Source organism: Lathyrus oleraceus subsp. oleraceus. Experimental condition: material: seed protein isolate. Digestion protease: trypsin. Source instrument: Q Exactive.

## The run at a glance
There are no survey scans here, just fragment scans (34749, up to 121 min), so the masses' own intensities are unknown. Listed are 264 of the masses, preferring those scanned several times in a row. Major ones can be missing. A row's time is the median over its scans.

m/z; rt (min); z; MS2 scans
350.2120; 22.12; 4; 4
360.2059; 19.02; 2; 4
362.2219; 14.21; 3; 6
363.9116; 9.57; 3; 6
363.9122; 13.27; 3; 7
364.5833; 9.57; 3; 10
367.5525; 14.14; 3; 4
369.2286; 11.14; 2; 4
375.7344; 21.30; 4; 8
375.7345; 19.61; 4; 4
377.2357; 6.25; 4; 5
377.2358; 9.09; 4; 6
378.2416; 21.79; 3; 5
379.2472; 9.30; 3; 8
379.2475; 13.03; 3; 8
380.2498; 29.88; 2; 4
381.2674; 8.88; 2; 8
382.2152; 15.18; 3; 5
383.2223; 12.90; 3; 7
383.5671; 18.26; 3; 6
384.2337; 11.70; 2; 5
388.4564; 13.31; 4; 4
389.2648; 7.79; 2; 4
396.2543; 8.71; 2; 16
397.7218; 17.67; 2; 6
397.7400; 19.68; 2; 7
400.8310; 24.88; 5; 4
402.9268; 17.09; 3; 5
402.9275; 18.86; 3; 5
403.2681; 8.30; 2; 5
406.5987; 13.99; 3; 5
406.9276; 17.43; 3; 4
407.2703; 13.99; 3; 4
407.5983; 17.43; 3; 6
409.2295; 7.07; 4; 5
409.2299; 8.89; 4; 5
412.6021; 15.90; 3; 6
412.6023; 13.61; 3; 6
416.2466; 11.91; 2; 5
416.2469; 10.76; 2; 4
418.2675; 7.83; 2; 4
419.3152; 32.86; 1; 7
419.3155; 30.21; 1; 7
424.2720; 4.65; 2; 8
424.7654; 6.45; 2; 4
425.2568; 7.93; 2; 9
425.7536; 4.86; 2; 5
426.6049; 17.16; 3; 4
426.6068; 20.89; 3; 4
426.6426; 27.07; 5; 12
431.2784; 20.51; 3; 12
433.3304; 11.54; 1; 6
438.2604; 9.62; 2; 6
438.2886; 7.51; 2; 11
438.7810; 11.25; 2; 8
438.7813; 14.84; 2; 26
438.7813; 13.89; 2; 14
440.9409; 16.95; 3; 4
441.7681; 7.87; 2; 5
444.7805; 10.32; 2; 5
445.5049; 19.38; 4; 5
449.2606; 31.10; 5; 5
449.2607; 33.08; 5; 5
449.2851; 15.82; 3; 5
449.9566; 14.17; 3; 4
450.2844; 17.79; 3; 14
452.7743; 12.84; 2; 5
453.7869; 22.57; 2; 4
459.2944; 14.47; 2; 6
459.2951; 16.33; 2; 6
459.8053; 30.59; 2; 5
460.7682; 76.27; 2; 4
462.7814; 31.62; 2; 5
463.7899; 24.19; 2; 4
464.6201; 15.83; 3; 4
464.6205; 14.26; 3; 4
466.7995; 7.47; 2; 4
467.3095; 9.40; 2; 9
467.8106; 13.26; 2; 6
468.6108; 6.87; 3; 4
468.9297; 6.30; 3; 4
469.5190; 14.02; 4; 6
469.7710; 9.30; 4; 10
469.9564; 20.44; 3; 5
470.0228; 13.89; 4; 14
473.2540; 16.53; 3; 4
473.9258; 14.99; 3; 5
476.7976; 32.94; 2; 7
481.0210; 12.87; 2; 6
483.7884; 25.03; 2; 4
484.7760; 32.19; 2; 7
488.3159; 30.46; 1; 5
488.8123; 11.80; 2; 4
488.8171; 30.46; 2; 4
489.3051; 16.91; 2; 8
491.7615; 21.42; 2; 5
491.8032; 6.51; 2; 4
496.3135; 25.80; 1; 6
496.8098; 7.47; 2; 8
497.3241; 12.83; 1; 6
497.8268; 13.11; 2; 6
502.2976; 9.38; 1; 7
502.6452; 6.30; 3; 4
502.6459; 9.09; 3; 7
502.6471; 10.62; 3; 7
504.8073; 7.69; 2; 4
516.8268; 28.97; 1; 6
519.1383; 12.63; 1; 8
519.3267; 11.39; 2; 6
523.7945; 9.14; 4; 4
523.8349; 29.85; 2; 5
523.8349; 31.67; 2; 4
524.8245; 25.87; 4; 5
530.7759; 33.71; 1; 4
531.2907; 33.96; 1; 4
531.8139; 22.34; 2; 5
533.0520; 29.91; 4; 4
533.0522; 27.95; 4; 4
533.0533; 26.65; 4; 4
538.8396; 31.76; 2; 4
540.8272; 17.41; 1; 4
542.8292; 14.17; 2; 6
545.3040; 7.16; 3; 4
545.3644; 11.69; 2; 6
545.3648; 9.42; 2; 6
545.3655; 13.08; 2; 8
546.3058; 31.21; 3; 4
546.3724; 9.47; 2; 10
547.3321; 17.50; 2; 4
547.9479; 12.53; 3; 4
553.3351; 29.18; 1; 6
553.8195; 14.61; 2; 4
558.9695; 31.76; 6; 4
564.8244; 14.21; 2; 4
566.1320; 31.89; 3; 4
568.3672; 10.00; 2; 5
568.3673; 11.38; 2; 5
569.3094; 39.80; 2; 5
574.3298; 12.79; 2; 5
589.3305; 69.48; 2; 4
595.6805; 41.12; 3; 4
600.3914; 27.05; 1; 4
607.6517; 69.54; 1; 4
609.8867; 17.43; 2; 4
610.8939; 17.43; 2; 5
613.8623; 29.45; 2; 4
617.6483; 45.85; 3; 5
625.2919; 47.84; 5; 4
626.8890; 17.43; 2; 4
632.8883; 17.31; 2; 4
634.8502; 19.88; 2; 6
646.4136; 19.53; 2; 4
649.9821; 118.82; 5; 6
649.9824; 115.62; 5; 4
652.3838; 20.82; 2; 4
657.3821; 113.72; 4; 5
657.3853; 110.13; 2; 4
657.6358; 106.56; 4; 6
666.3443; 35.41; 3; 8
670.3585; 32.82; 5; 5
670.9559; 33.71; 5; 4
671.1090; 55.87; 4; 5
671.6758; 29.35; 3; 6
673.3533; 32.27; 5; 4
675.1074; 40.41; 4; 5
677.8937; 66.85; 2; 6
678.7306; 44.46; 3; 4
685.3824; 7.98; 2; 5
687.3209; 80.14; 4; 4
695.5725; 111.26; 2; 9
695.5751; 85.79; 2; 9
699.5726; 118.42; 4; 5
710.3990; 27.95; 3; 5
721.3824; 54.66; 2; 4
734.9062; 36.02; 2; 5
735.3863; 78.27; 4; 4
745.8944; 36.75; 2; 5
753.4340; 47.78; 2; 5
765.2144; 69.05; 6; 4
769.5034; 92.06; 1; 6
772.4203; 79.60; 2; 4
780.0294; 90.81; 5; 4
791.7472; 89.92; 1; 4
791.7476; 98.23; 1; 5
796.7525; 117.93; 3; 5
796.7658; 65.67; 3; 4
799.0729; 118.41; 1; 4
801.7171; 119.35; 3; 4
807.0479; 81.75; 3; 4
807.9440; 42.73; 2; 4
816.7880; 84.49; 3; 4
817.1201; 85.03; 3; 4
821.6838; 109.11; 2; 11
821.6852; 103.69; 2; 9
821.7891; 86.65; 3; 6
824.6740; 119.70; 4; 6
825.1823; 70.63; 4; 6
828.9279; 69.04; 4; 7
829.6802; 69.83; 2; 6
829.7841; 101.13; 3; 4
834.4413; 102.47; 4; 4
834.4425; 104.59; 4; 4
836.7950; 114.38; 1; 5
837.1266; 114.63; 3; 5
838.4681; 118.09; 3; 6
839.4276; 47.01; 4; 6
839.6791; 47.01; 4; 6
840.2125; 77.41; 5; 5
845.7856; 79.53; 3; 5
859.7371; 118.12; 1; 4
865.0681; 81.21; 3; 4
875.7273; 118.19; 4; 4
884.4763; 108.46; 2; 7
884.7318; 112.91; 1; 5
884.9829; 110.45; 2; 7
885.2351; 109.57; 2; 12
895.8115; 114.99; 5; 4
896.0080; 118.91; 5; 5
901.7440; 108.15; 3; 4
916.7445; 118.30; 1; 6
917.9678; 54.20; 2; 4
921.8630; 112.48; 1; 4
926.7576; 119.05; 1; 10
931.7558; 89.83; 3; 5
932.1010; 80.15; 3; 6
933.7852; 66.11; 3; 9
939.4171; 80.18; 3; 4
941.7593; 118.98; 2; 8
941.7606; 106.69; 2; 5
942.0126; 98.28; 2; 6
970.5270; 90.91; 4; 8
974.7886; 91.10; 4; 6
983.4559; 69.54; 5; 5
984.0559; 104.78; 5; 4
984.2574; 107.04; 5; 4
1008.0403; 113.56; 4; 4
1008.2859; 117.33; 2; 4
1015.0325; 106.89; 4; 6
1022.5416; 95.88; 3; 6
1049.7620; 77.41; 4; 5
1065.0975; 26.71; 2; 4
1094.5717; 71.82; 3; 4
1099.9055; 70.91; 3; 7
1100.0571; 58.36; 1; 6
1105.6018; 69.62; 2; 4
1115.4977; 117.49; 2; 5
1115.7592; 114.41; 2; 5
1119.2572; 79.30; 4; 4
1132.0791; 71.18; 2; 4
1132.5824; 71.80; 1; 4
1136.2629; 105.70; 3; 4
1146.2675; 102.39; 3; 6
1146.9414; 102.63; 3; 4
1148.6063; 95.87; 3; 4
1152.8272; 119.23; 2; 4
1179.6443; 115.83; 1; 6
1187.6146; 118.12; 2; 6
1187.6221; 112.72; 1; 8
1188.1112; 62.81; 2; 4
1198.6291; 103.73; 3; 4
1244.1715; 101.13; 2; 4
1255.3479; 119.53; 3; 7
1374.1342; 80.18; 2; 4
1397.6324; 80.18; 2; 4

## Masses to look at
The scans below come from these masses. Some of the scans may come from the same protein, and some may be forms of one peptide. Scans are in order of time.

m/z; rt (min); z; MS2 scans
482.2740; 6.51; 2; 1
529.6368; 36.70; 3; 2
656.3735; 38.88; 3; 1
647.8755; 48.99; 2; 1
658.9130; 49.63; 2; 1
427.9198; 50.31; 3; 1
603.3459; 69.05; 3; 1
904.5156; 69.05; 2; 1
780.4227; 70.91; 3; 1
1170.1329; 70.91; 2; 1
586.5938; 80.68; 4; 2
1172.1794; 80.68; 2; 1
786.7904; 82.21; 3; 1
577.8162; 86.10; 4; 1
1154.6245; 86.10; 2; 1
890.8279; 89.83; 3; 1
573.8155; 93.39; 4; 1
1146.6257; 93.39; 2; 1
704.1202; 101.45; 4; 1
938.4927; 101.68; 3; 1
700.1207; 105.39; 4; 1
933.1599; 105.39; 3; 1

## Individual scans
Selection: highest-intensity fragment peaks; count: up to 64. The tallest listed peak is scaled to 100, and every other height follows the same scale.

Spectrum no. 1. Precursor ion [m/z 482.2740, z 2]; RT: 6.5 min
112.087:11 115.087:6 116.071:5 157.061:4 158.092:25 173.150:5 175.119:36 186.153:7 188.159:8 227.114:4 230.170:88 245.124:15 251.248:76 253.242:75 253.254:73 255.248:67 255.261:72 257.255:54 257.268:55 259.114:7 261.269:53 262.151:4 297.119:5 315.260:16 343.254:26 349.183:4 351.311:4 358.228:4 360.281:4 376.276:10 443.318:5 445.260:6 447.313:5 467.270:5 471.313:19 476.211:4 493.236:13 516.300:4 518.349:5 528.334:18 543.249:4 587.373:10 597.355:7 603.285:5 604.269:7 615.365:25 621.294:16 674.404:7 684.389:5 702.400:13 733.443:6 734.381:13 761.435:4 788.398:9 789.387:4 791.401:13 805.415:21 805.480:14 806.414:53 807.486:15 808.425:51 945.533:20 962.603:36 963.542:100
Peak assignments: y1 175.119, y2 262.151, y3 349.183, y5 493.236, y6 621.294, b1 343.254, b2 471.313, b3 528.334, b4 615.365, b5 702.400, y1-NH3 158.092, y2-NH3 245.124, y5-NH3 476.211, y6-H2O 603.285, y6-NH3 604.269, b4-H2O 597.355, b5-H2O 684.389, a1 315.260, a2 443.318, a4 587.373, a5 674.404, precursor 963.542, immonium R-NH3 112.087, whole tag 230.170
Peptide candidates:
#1 (+229.16)-LQGSSSR, confident, 99%
Source protein: protein disulfide-isomerase (KIW84_064444, A0A9D4WBQ9)

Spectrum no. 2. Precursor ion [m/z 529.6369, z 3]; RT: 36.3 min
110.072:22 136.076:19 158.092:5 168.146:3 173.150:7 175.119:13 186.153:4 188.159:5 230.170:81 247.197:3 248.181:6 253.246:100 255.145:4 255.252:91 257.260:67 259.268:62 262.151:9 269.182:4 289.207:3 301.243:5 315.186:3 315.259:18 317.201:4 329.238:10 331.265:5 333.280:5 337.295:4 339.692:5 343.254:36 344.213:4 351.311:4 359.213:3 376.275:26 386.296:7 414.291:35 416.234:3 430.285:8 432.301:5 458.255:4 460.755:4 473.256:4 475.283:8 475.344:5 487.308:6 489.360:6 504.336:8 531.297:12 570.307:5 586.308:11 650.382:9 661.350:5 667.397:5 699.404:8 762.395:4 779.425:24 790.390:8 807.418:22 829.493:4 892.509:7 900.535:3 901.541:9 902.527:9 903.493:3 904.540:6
Peak assignments: y1 376.275, y2 504.336, y3 667.397, b3++ 339.692, b4 807.418, b5++ 460.755, y2-NH3 487.308, b3-NH3 661.350, b4-NH3 790.390, a3 650.382, a4 779.425, immonium Y 136.076, whole tag 230.170
Peptide candidates:
#1 (+229.16)-RYEELYQK(+229.16), leaning, 80%
#2 other, doubtful, 20%
Source protein: monodehydroascorbate reductase (NADH) (KIW84_070820, A0A9D4ZSE2), if the peptide is right

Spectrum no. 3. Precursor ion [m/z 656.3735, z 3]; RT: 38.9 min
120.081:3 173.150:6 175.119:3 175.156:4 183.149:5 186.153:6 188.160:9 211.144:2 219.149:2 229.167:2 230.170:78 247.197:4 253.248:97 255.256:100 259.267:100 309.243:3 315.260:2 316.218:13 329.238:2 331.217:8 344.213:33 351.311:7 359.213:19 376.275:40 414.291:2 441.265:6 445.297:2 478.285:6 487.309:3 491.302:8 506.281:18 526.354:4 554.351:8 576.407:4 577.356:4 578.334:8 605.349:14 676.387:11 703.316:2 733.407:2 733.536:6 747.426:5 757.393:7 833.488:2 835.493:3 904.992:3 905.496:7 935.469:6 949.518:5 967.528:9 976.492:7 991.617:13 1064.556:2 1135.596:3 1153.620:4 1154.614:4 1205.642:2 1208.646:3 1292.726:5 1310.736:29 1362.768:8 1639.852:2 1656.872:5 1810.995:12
Peak assignments: y1 376.275, y2 733.536, y4 991.617, y8 1362.768, b1 359.213, b2 506.281, b3 605.349, b4 676.387, b5 747.426, b7 976.492, y4-H2O++ 487.309, a1 331.217, a2 478.285, a3 577.356, immonium F 120.081, whole tag 230.170
Peptide candidates:
#1 (+229.16)-EFVAANDEEK(+229.16)K(+229.16), confident, 99%
Source protein: protein disulfide-isomerase (KIW84_064444, A0A9D4WBQ9)

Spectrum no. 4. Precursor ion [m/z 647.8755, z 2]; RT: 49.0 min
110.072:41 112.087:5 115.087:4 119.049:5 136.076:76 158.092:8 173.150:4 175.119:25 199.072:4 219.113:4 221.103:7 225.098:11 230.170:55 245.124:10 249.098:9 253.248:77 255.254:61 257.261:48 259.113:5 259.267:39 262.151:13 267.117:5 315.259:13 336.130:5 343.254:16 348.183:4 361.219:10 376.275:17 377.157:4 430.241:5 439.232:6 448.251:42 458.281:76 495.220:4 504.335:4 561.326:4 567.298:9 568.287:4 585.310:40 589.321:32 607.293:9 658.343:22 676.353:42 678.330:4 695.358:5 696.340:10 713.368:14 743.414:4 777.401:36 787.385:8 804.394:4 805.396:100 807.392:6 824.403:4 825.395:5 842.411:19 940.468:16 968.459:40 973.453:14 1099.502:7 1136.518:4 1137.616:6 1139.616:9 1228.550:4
Peak assignments: y1 376.275, y2 504.335, b3 607.293, b4 678.330, whole tag 230.170
Peptide candidates:
#1 (+229.16)-FDDALQK(+229.16), leaning, 65%
#2 (+229.16)-LTRFAASGSR, doubtful, 20%
#3 other, doubtful, 15%
The fragments do not clearly separate these candidates.
Source protein: Outer envelope protein 61 (KIW84_075479, A0A9D4VWT2), if the peptide is right
Probable co-eluting peptide: (+229.16)-IDMSEYMEQHSVSR [z=3] - y1 175.119, y2 262.151, y3 361.219, y4 448.251, b2 458.281, y5 585.310, b3 589.321, b4 676.353, y6 713.368, b5 805.396, y7 842.411, b6 968.459, y8 973.453, b7 1099.502, y9 1136.518, b8 1228.550

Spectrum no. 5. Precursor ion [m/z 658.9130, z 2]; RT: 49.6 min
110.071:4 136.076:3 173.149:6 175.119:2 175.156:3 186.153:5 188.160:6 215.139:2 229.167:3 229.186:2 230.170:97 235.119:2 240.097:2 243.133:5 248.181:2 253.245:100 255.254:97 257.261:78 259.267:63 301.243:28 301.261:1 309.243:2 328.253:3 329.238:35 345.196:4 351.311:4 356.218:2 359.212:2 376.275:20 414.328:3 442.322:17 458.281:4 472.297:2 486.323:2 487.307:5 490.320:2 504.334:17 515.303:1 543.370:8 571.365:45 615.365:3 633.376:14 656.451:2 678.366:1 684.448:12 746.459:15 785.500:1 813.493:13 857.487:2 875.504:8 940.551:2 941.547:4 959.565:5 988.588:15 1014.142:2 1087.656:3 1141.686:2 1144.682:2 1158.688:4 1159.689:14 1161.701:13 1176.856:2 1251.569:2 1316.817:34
Peak assignments: y1 376.275, y2 504.334, y3 633.376, y4 746.459, y5 875.504, y6 988.588, b1 329.238, b2 442.322, b3 571.365, b4 684.448, b5 813.493, b6 941.547, y2-H2O 486.323, y2-NH3 487.307, y3-H2O 615.365, y5-H2O 857.487, a1 301.243, a2 414.328, a3 543.370, a4 656.451, a5 785.500, precursor 1316.817, internal LEI 356.218, whole tag 230.170
Peptide candidates:
#1 (+229.16)-VLEIEQK(+229.16), confident, 99%
Source protein: NAP1- protein 2 (KIW84_041672, A0A9D4XAW5)

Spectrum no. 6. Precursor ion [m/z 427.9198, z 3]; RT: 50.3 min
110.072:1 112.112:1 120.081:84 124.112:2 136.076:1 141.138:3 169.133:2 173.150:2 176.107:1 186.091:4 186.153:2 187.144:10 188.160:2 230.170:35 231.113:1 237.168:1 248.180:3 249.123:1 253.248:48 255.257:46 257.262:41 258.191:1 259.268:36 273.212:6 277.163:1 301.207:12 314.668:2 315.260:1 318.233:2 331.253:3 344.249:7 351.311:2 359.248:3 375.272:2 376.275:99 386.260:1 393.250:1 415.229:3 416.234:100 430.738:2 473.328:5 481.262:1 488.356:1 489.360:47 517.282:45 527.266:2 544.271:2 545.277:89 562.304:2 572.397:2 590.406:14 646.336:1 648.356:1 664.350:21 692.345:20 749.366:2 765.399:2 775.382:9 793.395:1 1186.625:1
Peak assignments: y1 376.275, y2 489.360, y3 590.406, b1 301.207, b2 416.234, b3 545.277, b4 692.345, b5 793.395, y1-NH3 359.248, y3-H2O 572.397, b3-H2O 527.266, b5-H2O 775.382, a1 273.212, a3 517.282, a4 664.350, a5 765.399, internal FT-H2O 231.113, internal FT 249.123, immonium F 120.081, whole tag 230.170
Peptide candidates:
#1 (+229.16)-ADEFTLK(+229.16), confident, 99%
Source protein: protein disulfide-isomerase (KIW84_064444, A0A9D4WBQ9)

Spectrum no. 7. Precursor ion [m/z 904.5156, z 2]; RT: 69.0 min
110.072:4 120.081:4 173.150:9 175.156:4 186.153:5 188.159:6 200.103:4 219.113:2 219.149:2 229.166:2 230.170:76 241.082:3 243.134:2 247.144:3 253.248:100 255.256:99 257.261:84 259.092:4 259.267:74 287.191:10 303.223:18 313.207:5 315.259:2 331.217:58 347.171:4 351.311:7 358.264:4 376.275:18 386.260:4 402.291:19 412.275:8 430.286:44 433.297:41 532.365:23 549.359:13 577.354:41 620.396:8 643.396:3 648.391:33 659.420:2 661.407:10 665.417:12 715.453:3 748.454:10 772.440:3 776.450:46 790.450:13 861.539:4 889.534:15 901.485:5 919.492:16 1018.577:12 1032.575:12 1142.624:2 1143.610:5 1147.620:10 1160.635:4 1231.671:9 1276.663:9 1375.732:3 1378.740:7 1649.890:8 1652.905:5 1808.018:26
Peak assignments: y1 376.275, y2 433.297, y3 532.365, y4 661.407, y5 790.450, y6 919.492, y7 1032.575, y8 1160.635, y9 1231.671, y10 1378.740, b1 331.217, b2 430.286, b3 577.354, b4 648.391, b5 776.450, b6 889.534, b7 1018.577, b8 1147.620, b9 1276.663, b10 1375.732, y1-H2O 358.264, y4-H2O 643.396, y5-H2O 772.440, y6-H2O 901.485, y8-H2O 1142.624, y8-NH3 1143.610, b2-H2O 412.275, a1 303.223, a2 402.291, a3 549.359, a4 620.396, a5 748.454, a6 861.539, precursor 1808.018, internal AQ 200.103, internal FA 219.113, internal VF-CO 219.149, internal EE-H2O 241.082, internal IE 243.134, internal VF 247.144, internal EE 259.092, internal FAQ 347.171, immonium F 120.081, whole tag 230.170
Peptide candidates:
#1 (+229.16)-TVFAQIEEEVGK(+229.16), confident, 99%
Source protein: protein disulfide-isomerase (KIW84_064444, A0A9D4WBQ9)

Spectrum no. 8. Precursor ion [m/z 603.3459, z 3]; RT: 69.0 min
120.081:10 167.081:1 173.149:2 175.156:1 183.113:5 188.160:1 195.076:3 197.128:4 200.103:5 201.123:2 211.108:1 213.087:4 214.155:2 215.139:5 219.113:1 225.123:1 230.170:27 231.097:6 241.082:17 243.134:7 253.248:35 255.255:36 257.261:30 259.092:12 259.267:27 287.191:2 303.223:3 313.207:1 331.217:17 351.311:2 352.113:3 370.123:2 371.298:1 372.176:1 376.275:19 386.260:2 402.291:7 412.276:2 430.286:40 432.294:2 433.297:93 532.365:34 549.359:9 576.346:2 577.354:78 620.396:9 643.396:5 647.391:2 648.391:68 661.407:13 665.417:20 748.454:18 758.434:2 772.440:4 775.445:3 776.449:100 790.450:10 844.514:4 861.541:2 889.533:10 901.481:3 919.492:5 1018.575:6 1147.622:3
Same neutral mass as scan 7, in a different charge state and at about the same time. Recurring here: scan 7's b7, b8, y1, y2, y3, y4, y5 and y6.
Peak assignments: y1 376.275, y2 433.297, y3 532.365, y4 661.407, y5 790.450, y6 919.492, b1 331.217, b2 430.286, b3 577.354, b4 648.391, b5 776.449, b6 889.533, b7 1018.575, b8 1147.622, y4-H2O 643.396, y5-H2O 772.440, y6-H2O 901.481, b2-H2O 412.276, b5-H2O 758.434, a1 303.223, a2 402.291, a3 549.359, a4 620.396, a5 748.454, a6 861.541, internal AQ 200.103, internal IE-CO 215.139, internal FA 219.113, internal IE-H2O 225.123, internal EE-CO 231.097, internal EE-H2O 241.082, internal IE 243.134, internal EE 259.092, internal IEE 372.176, immonium F 120.081, whole tag 230.170
Peptide candidates:
#1 (+229.16)-TVFAQIEEEVGK(+229.16), confident, 99%
Source protein: protein disulfide-isomerase (KIW84_064444, A0A9D4WBQ9)

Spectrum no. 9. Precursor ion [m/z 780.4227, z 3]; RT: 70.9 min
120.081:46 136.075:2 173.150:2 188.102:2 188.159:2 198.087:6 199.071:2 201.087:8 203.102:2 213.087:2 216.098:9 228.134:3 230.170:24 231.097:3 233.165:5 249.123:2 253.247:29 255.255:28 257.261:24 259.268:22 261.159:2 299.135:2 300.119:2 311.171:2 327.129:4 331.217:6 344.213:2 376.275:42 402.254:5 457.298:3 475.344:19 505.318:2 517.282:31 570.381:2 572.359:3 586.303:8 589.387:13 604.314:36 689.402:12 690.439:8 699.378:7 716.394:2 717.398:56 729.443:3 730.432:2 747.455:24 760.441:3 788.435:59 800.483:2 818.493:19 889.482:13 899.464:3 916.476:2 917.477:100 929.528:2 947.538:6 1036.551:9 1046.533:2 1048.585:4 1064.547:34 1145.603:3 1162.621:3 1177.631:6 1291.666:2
Peak assignments: y1 376.275, y2 475.344, y3 589.387, y4 690.439, y5 747.455, y6 818.493, y7 947.538, y8 1048.585, y9 1162.621, b1 331.217, b2 402.254, b3 517.282, b4 604.314, b5 717.398, b6 788.435, b7 917.477, b8 1064.547, b9 1177.631, b10 1291.666, y3-NH3 572.359, y5-H2O 729.443, y5-NH3 730.432, y6-H2O 800.483, y7-H2O 929.528, y9-NH3 1145.603, b4-H2O 586.303, b7-H2O 899.464, b8-H2O 1046.533, a5 689.402, a6 760.441, a7 889.482, a8 1036.551, internal NT-CO 188.102, internal NT-H2O 198.087, internal AE 201.087, internal TE-CO 203.102, internal TE-H2O 213.087, internal NT 216.098, internal IN 228.134, internal TE 231.097, internal FI-CO 233.165, internal FI 261.159, immonium F 120.081, whole tag 230.170
Peptide candidates:
#1 (+229.16)-TADSLAEFINTEAGTNVK(+229.16), confident, 99%
Source protein: protein disulfide-isomerase (KIW84_064444, A0A9D4WBQ9)

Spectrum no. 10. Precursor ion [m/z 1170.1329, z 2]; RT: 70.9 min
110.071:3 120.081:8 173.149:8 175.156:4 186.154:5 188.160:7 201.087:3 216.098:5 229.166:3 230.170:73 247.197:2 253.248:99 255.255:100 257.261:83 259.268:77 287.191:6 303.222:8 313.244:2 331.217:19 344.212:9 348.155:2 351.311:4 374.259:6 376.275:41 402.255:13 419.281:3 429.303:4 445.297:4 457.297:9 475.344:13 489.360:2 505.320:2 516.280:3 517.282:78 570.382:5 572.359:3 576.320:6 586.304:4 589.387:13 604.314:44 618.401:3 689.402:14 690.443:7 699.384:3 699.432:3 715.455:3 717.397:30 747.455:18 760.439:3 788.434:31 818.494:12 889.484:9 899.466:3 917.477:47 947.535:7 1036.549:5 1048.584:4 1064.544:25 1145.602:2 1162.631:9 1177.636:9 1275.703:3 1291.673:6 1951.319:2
Same neutral mass as scan 9, in a different charge state and at about the same time. Shared peaks include that scan's y1, y2, y3, y5, y6, y7, y8 and y9.
Peak assignments: y1 376.275, y2 475.344, y3 589.387, y5 747.455, y6 818.494, y7 947.535, y8 1048.584, y9 1162.631, y10 1275.703, b1 331.217, b2 402.255, b3 517.282, b4 604.314, b5 717.397, b6 788.434, b7 917.477, b8 1064.544, b9 1177.636, b10 1291.673, y3-NH3 572.359, y9-NH3 1145.602, b4-H2O 586.304, b5-H2O 699.384, b7-H2O 899.466, a1 303.222, a2 374.259, a4 576.320, a5 689.402, a6 760.439, a7 889.484, a8 1036.549, internal AE 201.087, internal NT 216.098, internal AEF 348.155, immonium F 120.081, whole tag 230.170
Peptide candidates:
#1 (+229.16)-TADSLAEFINTEAGTNVK(+229.16), confident, 99%
Source protein: protein disulfide-isomerase (KIW84_064444, A0A9D4WBQ9)

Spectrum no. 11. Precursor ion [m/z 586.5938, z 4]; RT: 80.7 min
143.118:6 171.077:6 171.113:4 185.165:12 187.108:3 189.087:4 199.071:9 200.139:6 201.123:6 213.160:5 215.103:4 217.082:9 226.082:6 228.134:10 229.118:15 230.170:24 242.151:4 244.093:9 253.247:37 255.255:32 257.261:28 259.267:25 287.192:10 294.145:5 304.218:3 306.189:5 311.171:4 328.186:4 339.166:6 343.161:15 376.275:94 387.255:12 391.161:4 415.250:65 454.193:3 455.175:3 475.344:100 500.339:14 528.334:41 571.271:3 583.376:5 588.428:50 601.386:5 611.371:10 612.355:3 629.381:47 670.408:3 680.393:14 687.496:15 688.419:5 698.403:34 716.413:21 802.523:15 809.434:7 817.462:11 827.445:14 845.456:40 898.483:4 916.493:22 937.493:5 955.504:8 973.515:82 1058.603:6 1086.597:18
Peak assignments: y1 376.275, y2 475.344, y3 588.428, y4 687.496, y5 802.523, b1 287.192, b2 415.250, b3 528.334, b4 629.381, b5 716.413, b6 845.456, b7 916.493, b8 973.515, b9 1086.597, b4-H2O 611.371, b4-NH3 612.355, b5-H2O 698.403, b6-H2O 827.445, b7-H2O 898.483, b8-H2O 955.504, a2 387.255, a3 500.339, a4 601.386, a5 688.419, a6 817.462, a9 1058.603, internal GI-CO 143.118, internal TS-H2O 171.077, internal GI 171.113, internal IV-CO 185.165, internal DV-CO 187.108, internal TS 189.087, internal SE-H2O 199.071, internal NL-CO 200.139, internal VE-CO 201.123, internal IV 213.160, internal DV 215.103, internal SE 217.082, internal EN-H2O 226.082, internal NL 228.134, internal VE 229.118, internal QL 242.151, internal EN 244.093, internal LDV 328.186, internal VEN 343.161, whole tag 230.170
Peptide candidates:
#1 (+229.16)-GQLTSEAGIVENLDVLVK(+229.16), confident, 99%
Source protein: protein disulfide-isomerase (KIW84_064444, A0A9D4WBQ9)

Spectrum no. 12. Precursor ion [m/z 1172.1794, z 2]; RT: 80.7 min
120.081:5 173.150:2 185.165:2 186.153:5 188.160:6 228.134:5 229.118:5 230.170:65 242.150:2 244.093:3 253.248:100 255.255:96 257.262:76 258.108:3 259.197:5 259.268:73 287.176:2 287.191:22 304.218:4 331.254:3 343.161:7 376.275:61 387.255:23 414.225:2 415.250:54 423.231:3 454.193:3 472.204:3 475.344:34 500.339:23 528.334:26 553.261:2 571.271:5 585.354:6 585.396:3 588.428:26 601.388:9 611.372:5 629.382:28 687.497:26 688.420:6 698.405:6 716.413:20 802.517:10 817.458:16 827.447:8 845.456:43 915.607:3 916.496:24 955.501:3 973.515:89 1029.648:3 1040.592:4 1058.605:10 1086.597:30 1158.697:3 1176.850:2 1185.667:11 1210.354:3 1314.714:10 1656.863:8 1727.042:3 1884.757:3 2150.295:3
The same neutral mass as scan 11, in a different charge state and at about the same time. Recurring here: that scan's b7, b8, b9, y1, y2, y3, y4 and y5.
Peak assignments: y1 376.275, y2 475.344, y3 588.428, y4 687.497, y5 802.517, y6 915.607, y7 1029.648, y8 1158.697, b1 287.191, b2 415.250, b3 528.334, b4 629.382, b5 716.413, b6 845.456, b7 916.496, b8 973.515, b9 1086.597, b10 1185.667, b11 1314.714, b14 1656.863, b4-H2O 611.372, b5-H2O 698.405, b6-H2O 827.447, b8-H2O 955.501, a1 259.197, a2 387.255, a3 500.339, a4 601.388, a5 688.420, a6 817.458, a9 1058.605, internal NL 228.134, internal VE 229.118, internal QL 242.150, internal EN 244.093, internal EAG 258.108, internal VEN 343.161, internal ENLD 472.204, whole tag 230.170
Peptide candidates:
#1 (+229.16)-GQLTSEAGIVENLDVLVK(+229.16), confident, 99%
Source protein: protein disulfide-isomerase (KIW84_064444, A0A9D4WBQ9)

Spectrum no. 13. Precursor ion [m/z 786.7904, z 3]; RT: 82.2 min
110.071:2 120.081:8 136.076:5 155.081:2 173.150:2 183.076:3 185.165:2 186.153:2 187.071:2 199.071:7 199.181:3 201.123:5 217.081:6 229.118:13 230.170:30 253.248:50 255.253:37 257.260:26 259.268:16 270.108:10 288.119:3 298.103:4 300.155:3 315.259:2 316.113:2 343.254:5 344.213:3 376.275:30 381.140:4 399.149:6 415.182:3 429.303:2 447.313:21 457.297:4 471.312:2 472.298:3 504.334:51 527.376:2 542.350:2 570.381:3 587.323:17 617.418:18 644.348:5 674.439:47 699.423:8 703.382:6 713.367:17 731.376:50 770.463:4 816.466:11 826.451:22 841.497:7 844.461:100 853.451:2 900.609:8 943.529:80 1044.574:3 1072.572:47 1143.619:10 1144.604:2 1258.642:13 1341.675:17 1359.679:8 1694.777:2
Peak assignments: y1 376.275, y2 447.313, y3 504.334, y4 617.418, y5 674.439, y7 900.609, b1 343.254, b2 472.298, b3 587.323, b4 644.348, b5 731.376, b6 844.461, b7 943.529, b8 1072.572, b9 1143.619, b10 1258.642, b11 1359.679, y2-H2O 429.303, y9-NH3++ 542.350, b5-H2O 713.367, b6-H2O 826.451, b11-H2O 1341.675, a1 315.259, a5 703.382, a6 816.466, a8 1044.574, internal AD 187.071, internal DT-H2O 199.071, internal SI 201.123, internal DT 217.081, internal VE 229.118, internal ADT-H2O 270.108, internal ADT 288.119, internal EAD-H2O 298.103, internal VEA 300.155, internal EAD 316.113, internal VEAD 415.182, whole tag 230.170
Peptide candidates:
#1 (+229.16)-LEDGSIVEADTVIIGIGAK(+229.16), confident, 99%
Source protein: monodehydroascorbate reductase (NADH) (KIW84_070820, A0A9D4ZSE2)

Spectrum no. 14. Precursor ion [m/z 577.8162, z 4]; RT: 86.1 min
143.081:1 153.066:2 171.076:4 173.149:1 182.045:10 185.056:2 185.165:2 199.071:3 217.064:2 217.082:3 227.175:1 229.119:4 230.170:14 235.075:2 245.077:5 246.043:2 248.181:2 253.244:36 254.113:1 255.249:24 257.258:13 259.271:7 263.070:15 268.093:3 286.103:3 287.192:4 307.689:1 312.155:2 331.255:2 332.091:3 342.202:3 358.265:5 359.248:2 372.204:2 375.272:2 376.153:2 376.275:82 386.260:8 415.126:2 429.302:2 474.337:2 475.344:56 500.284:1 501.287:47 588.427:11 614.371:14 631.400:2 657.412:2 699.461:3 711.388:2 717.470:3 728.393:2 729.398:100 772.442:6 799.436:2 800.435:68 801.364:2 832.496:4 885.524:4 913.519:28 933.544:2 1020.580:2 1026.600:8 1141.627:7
Peak assignments: y1 376.275, y2 475.344, y3 588.427, y4 717.470, y5 832.496, y6 933.544, y7 1020.580, b1 287.192, b2 386.260, b3 501.287, b4 614.371, b5 729.398, b6 800.435, b7 913.519, b8 1026.600, b9 1141.627, y1-NH3 359.248, y4-H2O 699.461, b5-H2O 711.388, a2 358.265, a6 772.442, a7 885.524, internal TD-H2O 199.071, internal M(+15.99)S-H2O 217.064, internal TD 217.082, internal LL 227.175, internal DL 229.119, internal M(+15.99)S 235.075, internal DE 245.077, internal DM(+15.99) 263.070, internal LLD 342.202, internal LDM(+15.99) 376.153, whole tag 230.170
Peptide candidates:
#1 (+229.16)-GVDLDALLDM(+15.99)STDELVK(+229.16), confident, 99%
Source protein: 40S ribosomal protein S15-4 (KIW84_061584, A0A9D4W5F4)

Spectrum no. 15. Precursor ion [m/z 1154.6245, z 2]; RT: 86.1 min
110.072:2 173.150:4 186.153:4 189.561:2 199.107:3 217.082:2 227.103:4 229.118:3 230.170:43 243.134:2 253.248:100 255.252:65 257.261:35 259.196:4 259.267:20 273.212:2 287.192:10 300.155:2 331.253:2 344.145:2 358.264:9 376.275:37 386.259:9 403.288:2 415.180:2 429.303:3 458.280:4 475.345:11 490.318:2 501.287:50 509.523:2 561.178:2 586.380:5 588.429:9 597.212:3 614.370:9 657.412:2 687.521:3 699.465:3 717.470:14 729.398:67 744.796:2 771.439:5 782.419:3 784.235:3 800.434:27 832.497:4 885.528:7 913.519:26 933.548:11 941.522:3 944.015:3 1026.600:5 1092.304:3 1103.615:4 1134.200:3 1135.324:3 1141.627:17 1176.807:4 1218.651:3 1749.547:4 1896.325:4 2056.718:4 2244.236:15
Same neutral mass as scan 14, at another charge and at about the same time. Shared peaks include scan 14's b8, b9, y1, y2, y3, y4, y5 and y6.
Peak assignments: y1 376.275, y2 475.345, y3 588.429, y4 717.470, y5 832.497, y6 933.548, b1 287.192, b2 386.259, b3 501.287, b4 614.370, b5 729.398, b6 800.434, b7 913.519, b8 1026.600, b9 1141.627, y4-H2O 699.465, y8-CH4SO 1103.615, b6-H2O 782.419, a1 259.196, a2 358.264, a4 586.380, a7 885.528, internal TD 217.082, internal DL 229.118, internal EL 243.134, internal LDA 300.155, internal DLD 344.145, internal DLDA 415.180, whole tag 230.170
Peptide candidates:
#1 (+229.16)-GVDLDALLDM(+15.99)STDELVK(+229.16), confident, 99%
Source protein: 40S ribosomal protein S15-4 (KIW84_061584, A0A9D4W5F4)

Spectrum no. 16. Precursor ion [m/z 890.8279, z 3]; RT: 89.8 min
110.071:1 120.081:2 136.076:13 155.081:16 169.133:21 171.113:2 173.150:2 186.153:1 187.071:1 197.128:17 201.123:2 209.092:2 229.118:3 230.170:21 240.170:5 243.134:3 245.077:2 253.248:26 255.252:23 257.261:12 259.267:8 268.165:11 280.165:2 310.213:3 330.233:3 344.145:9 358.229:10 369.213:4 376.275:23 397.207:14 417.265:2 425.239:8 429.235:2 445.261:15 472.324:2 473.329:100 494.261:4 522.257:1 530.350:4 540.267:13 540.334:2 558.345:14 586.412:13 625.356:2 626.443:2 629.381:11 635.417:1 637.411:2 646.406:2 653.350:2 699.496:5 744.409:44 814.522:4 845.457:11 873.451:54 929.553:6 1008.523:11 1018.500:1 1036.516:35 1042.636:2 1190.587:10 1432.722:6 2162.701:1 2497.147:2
Peak assignments: y1 376.275, y2 473.329, y3 586.412, y4 699.496, y5 814.522, y6 929.553, y7 1042.636, b1 358.229, b2 445.261, b3 558.345, b4 629.381, b5 744.409, b6 873.451, b7 1036.516, b9 1190.587, b11 1432.722, b3-H2O 540.334, b7-H2O 1018.500, a1 330.233, a2 417.265, a3 530.350, a6 845.457, a7 1008.523, internal PG 155.081, internal PV-CO 169.133, internal GL 171.113, internal AD 187.071, internal PV 197.128, internal SI 201.123, internal LD 229.118, internal LE 243.134, internal DE 245.077, internal PGL 268.165, internal PVL 310.213, internal LDD 344.145, internal PGLE 397.207, internal PVLD 425.239, internal PGLEP 494.261, internal PVLDD 540.267, internal PVLDDI 653.350, immonium Y 136.076, whole tag 230.170
Peptide candidates:
#1 (+229.16)-QSIADEYPGLEPVLDDILPK(+229.16), confident, 99%
Source protein: PUA domain-containing protein (KIW84_034784, A0A9D4XZI6)

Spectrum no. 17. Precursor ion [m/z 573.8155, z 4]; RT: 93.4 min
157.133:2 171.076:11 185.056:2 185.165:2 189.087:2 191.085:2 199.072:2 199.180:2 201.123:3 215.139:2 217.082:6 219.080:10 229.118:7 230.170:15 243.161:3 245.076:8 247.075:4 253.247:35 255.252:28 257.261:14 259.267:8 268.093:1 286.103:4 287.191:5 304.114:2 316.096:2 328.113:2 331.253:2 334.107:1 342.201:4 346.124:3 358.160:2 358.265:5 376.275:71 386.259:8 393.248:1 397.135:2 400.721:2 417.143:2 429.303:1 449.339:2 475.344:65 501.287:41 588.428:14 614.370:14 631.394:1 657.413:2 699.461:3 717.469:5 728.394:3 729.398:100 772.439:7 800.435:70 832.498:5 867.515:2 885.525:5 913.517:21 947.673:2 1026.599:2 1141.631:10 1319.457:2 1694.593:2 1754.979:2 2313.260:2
Compared with scan 15, this peptide measures about 16.00 Da lighter. Shared peaks include scan 15's b7, b8, b9, y1, y2, y3, y4 and y5.
Peak assignments: y1 376.275, y2 475.344, y3 588.428, y4 717.469, y5 832.498, b1 287.191, b2 386.259, b3 501.287, b4 614.370, b5 729.398, b6 800.435, b7 913.517, b8 1026.599, b9 1141.631, y4-H2O 699.461, a2 358.265, a6 772.439, a7 885.525, internal ST-H2O 171.076, internal ST 189.087, internal MS-CO 191.085, internal TD-H2O 199.072, internal DL-CO 201.123, internal TD 217.082, internal MS 219.080, internal DL 229.118, internal DE 245.076, internal DM 247.075, internal STD-H2O 286.103, internal STD 304.114, internal DMS-H2O 316.096, internal TDE-H2O 328.113, internal DMS 334.107, internal LLD 342.201, internal TDE 346.124, internal DEL 358.160, whole tag 230.170
Peptide candidates:
#1 (+229.16)-GVDLDALLDMSTDELVK(+229.16), confident, 99%
Source protein: 40S ribosomal protein S15-4 (KIW84_061584, A0A9D4W5F4)

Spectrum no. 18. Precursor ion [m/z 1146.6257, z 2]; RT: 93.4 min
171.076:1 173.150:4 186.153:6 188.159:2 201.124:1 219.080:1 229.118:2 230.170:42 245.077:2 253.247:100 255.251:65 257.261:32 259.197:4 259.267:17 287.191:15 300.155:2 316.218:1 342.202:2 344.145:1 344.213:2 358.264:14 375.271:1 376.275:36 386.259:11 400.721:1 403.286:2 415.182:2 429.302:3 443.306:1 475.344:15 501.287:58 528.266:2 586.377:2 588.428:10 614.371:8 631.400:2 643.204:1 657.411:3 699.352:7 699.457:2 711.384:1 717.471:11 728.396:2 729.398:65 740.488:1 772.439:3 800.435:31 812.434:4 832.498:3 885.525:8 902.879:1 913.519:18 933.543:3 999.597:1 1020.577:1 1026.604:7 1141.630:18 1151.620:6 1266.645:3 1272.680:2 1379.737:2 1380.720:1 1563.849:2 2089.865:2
Same neutral mass as scan 17, at another charge and at about the same time. The peaks in common include scan 17's b7, b8, b9, y1, y2, y3, y4 and y5.
Peak assignments: y1 376.275, y2 475.344, y3 588.428, y4 717.471, y5 832.498, y6 933.543, y7 1020.577, y8 1151.620, y9 1266.645, y10 1379.737, y12 1563.849, b1 287.191, b2 386.259, b3 501.287, b4 614.371, b5 729.398, b6 800.435, b7 913.519, b8 1026.604, b9 1141.630, b10 1272.680, y4-H2O 699.457, b5-H2O 711.384, a1 259.197, a2 358.264, a4 586.377, a6 772.439, a7 885.525, internal DL-CO 201.124, internal MS 219.080, internal DL 229.118, internal DE 245.077, internal LDA 300.155, internal LLD 342.202, internal DLD 344.145, internal DLDA 415.182, whole tag 230.170
Peptide candidates:
#1 (+229.16)-GVDLDALLDMSTDELVK(+229.16), confident, 99%
Source protein: 40S ribosomal protein S15-4 (KIW84_061584, A0A9D4W5F4)

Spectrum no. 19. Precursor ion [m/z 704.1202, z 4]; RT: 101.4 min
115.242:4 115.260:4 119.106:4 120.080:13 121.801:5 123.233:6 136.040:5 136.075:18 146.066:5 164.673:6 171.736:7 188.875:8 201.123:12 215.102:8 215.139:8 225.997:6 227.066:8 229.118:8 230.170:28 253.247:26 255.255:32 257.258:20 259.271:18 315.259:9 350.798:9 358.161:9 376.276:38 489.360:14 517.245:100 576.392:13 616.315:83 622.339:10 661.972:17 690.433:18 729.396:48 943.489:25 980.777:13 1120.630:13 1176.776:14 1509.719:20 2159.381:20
Peak assignments: y1 376.276, y2 489.360, y3 576.392, y5 690.433, b3 517.245, b4 616.315, b5 729.396, b7 943.489, internal SL 201.123, internal DV 215.102, internal TL 215.139, internal DL 229.118, internal LED 358.161, immonium Y 136.075, whole tag 230.170
Peptide candidates:
#1 (+229.16)-GDDVIVDLDATLEDLYM(+15.99)GGSLK(+229.16), fairly confident, 90%
Source protein: DnaJ protein ERDJ3B (KIW84_030927, A0A9D5AZZ0)

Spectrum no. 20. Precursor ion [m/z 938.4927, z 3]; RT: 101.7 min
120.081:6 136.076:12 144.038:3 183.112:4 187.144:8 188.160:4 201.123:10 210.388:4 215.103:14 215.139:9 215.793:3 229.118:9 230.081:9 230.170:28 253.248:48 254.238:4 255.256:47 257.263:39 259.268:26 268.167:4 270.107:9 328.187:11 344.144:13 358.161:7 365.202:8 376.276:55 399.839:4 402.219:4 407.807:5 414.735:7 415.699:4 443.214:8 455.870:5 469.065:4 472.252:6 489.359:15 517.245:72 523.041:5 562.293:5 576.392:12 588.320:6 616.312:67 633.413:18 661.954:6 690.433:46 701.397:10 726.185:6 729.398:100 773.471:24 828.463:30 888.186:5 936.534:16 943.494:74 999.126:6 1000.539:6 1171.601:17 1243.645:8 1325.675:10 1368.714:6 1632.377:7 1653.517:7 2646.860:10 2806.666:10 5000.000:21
Same neutral mass as scan 19, at another charge and at about the same time. Recurring here: scan 19's b3, b4, b5, b7, y1, y2, y3 and y5.
Peak assignments: y1 376.276, y2 489.359, y3 576.392, y4 633.413, y5 690.433, y7 1000.539, b2 402.219, b3 517.245, b4 616.312, b5 729.398, b6 828.463, b7 943.494, b9 1171.601, y6-CH4SO 773.471, y7-CH4SO 936.534, b11-H2O 1325.675, a4 588.320, internal SL-H2O 183.112, internal TL-CO 187.144, internal SL 201.123, internal DV 215.103, internal TL 215.139, internal DL 229.118, internal DVI 328.187, internal DLD 344.144, internal LED 358.161, internal DDVI 443.214, immonium Y 136.076, whole tag 230.170
Peptide candidates:
#1 (+229.16)-GDDVIVDLDATLEDLYM(+15.99)GGSLK(+229.16), confident, 99%
Source protein: DnaJ protein ERDJ3B (KIW84_030927, A0A9D5AZZ0)

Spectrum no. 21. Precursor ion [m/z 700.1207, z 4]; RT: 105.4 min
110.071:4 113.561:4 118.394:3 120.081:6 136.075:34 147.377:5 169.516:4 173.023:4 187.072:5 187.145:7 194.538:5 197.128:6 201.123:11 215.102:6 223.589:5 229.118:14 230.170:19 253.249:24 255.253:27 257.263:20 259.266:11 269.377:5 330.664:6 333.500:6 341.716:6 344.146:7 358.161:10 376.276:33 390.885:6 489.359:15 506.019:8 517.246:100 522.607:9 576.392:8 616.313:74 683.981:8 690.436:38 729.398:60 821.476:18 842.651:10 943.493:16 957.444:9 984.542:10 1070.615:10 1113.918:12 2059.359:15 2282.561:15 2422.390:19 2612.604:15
Compared with scan 19, the neutral mass is about 16.00 Da lighter. The peaks in common include that scan's b3, b4, b5, b7, y1, y2, y3 and y5.
Peak assignments: y1 376.276, y2 489.359, y3 576.392, y5 690.436, y6 821.476, y7 984.542, b3 517.246, b4 616.313, b5 729.398, b7 943.493, internal DA 187.072, internal SL 201.123, internal DV 215.102, internal DL 229.118, internal DLD 344.146, internal LED 358.161, immonium Y 136.075, whole tag 230.170
Peptide candidates:
#1 (+229.16)-GDDVIVDLDATLEDLYMGGSLK(+229.16), fairly confident, 90%
Source protein: DnaJ protein ERDJ3B (KIW84_030927, A0A9D5AZZ0)

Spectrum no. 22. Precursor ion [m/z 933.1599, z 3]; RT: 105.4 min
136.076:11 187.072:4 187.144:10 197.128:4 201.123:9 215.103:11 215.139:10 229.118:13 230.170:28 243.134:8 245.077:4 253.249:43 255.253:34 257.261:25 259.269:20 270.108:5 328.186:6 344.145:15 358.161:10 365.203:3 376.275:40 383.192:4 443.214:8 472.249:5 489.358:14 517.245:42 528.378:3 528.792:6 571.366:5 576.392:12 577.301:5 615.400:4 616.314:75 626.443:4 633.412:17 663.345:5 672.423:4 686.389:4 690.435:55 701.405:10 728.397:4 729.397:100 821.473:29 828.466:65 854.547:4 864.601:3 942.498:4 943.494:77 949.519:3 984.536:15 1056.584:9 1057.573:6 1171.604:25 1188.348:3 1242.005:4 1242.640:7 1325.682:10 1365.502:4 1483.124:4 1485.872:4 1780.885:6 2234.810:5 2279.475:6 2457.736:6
Same neutral mass as scan 21, at another charge and at about the same time. The peaks in common include scan 21's b5, b7, y1, y2, y3, y5, y6 and y7.
Peak assignments: y1 376.275, y2 489.358, y3 576.392, y4 633.412, y5 690.435, y6 821.473, y7 984.536, b3 517.245, b4 616.314, b5 729.397, b6 828.466, b7 943.494, b8 1056.584, b9 1171.604, b10 1242.640, y4-H2O 615.400, y5-H2O 672.423, b11-H2O 1325.682, a5 701.405, internal DA 187.072, internal TL-CO 187.144, internal TL-H2O 197.128, internal SL 201.123, internal DV 215.103, internal TL 215.139, internal DL 229.118, internal LE 243.134, internal ED 245.077, internal DVI 328.186, internal DLD 344.145, internal LED 358.161, internal DDVI 443.214, immonium Y 136.076, whole tag 230.170
Peptide candidates:
#1 (+229.16)-GDDVIVDLDATLEDLYMGGSLK(+229.16), confident, 99%
Source protein: DnaJ protein ERDJ3B (KIW84_030927, A0A9D5AZZ0)

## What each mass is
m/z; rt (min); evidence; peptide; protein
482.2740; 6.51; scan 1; (+229.16)-LQGSSSR; protein disulfide-isomerase (A0A9D4WBQ9)
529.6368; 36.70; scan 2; (+229.16)-RYEELYQK(+229.16) (uncertain); monodehydroascorbate reductase (NADH) (A0A9D4ZSE2), if the peptide is right
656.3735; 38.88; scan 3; (+229.16)-EFVAANDEEK(+229.16)K(+229.16); protein disulfide-isomerase (A0A9D4WBQ9)
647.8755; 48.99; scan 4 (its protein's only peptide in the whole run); (+229.16)-FDDALQK(+229.16) (uncertain); Outer envelope protein 61 (A0A9D4VWT2), if the peptide is right (rests on one peptide)
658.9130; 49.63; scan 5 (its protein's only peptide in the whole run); (+229.16)-VLEIEQK(+229.16); NAP1- protein 2 (A0A9D4XAW5) (rests on one peptide)
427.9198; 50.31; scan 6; (+229.16)-ADEFTLK(+229.16); protein disulfide-isomerase (A0A9D4WBQ9)
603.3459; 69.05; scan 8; (+229.16)-TVFAQIEEEVGK(+229.16); protein disulfide-isomerase (A0A9D4WBQ9)
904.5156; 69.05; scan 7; (+229.16)-TVFAQIEEEVGK(+229.16); protein disulfide-isomerase (A0A9D4WBQ9)
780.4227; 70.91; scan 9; (+229.16)-TADSLAEFINTEAGTNVK(+229.16); protein disulfide-isomerase (A0A9D4WBQ9)
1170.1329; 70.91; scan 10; (+229.16)-TADSLAEFINTEAGTNVK(+229.16); protein disulfide-isomerase (A0A9D4WBQ9)
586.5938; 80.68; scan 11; (+229.16)-GQLTSEAGIVENLDVLVK(+229.16); protein disulfide-isomerase (A0A9D4WBQ9)
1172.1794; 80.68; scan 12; (+229.16)-GQLTSEAGIVENLDVLVK(+229.16); protein disulfide-isomerase (A0A9D4WBQ9)
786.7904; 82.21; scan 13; (+229.16)-LEDGSIVEADTVIIGIGAK(+229.16); monodehydroascorbate reductase (NADH) (A0A9D4ZSE2)
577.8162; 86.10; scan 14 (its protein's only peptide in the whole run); (+229.16)-GVDLDALLDM(+15.99)STDELVK(+229.16); 40S ribosomal protein S15-4 (A0A9D4W5F4) (rests on one peptide)
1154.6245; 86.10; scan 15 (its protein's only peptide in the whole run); (+229.16)-GVDLDALLDM(+15.99)STDELVK(+229.16); 40S ribosomal protein S15-4 (A0A9D4W5F4) (rests on one peptide)
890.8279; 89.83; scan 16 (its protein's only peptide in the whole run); (+229.16)-QSIADEYPGLEPVLDDILPK(+229.16); PUA domain-containing protein (A0A9D4XZI6) (rests on one peptide)
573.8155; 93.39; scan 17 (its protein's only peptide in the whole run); (+229.16)-GVDLDALLDMSTDELVK(+229.16); 40S ribosomal protein S15-4 (A0A9D4W5F4) (rests on one peptide)
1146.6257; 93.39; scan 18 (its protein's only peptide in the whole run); (+229.16)-GVDLDALLDMSTDELVK(+229.16); 40S ribosomal protein S15-4 (A0A9D4W5F4) (rests on one peptide)
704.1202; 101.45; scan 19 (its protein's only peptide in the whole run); (+229.16)-GDDVIVDLDATLEDLYM(+15.99)GGSLK(+229.16); DnaJ protein ERDJ3B (A0A9D5AZZ0) (rests on one peptide)
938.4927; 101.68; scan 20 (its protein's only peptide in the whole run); (+229.16)-GDDVIVDLDATLEDLYM(+15.99)GGSLK(+229.16); DnaJ protein ERDJ3B (A0A9D5AZZ0) (rests on one peptide)
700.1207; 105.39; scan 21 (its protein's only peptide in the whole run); (+229.16)-GDDVIVDLDATLEDLYMGGSLK(+229.16); DnaJ protein ERDJ3B (A0A9D5AZZ0) (rests on one peptide)
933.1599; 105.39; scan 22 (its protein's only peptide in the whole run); (+229.16)-GDDVIVDLDATLEDLYMGGSLK(+229.16); DnaJ protein ERDJ3B (A0A9D5AZZ0) (rests on one peptide)

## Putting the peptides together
- Scans 1, 3, 6, 7, 8, 9, 10, 11 and 12: 6 peptides of protein disulfide-isomerase (KIW84_064444, A0A9D4WBQ9). These scans cover residues 122-139, 261-308 and 348-354 of its 362 residues.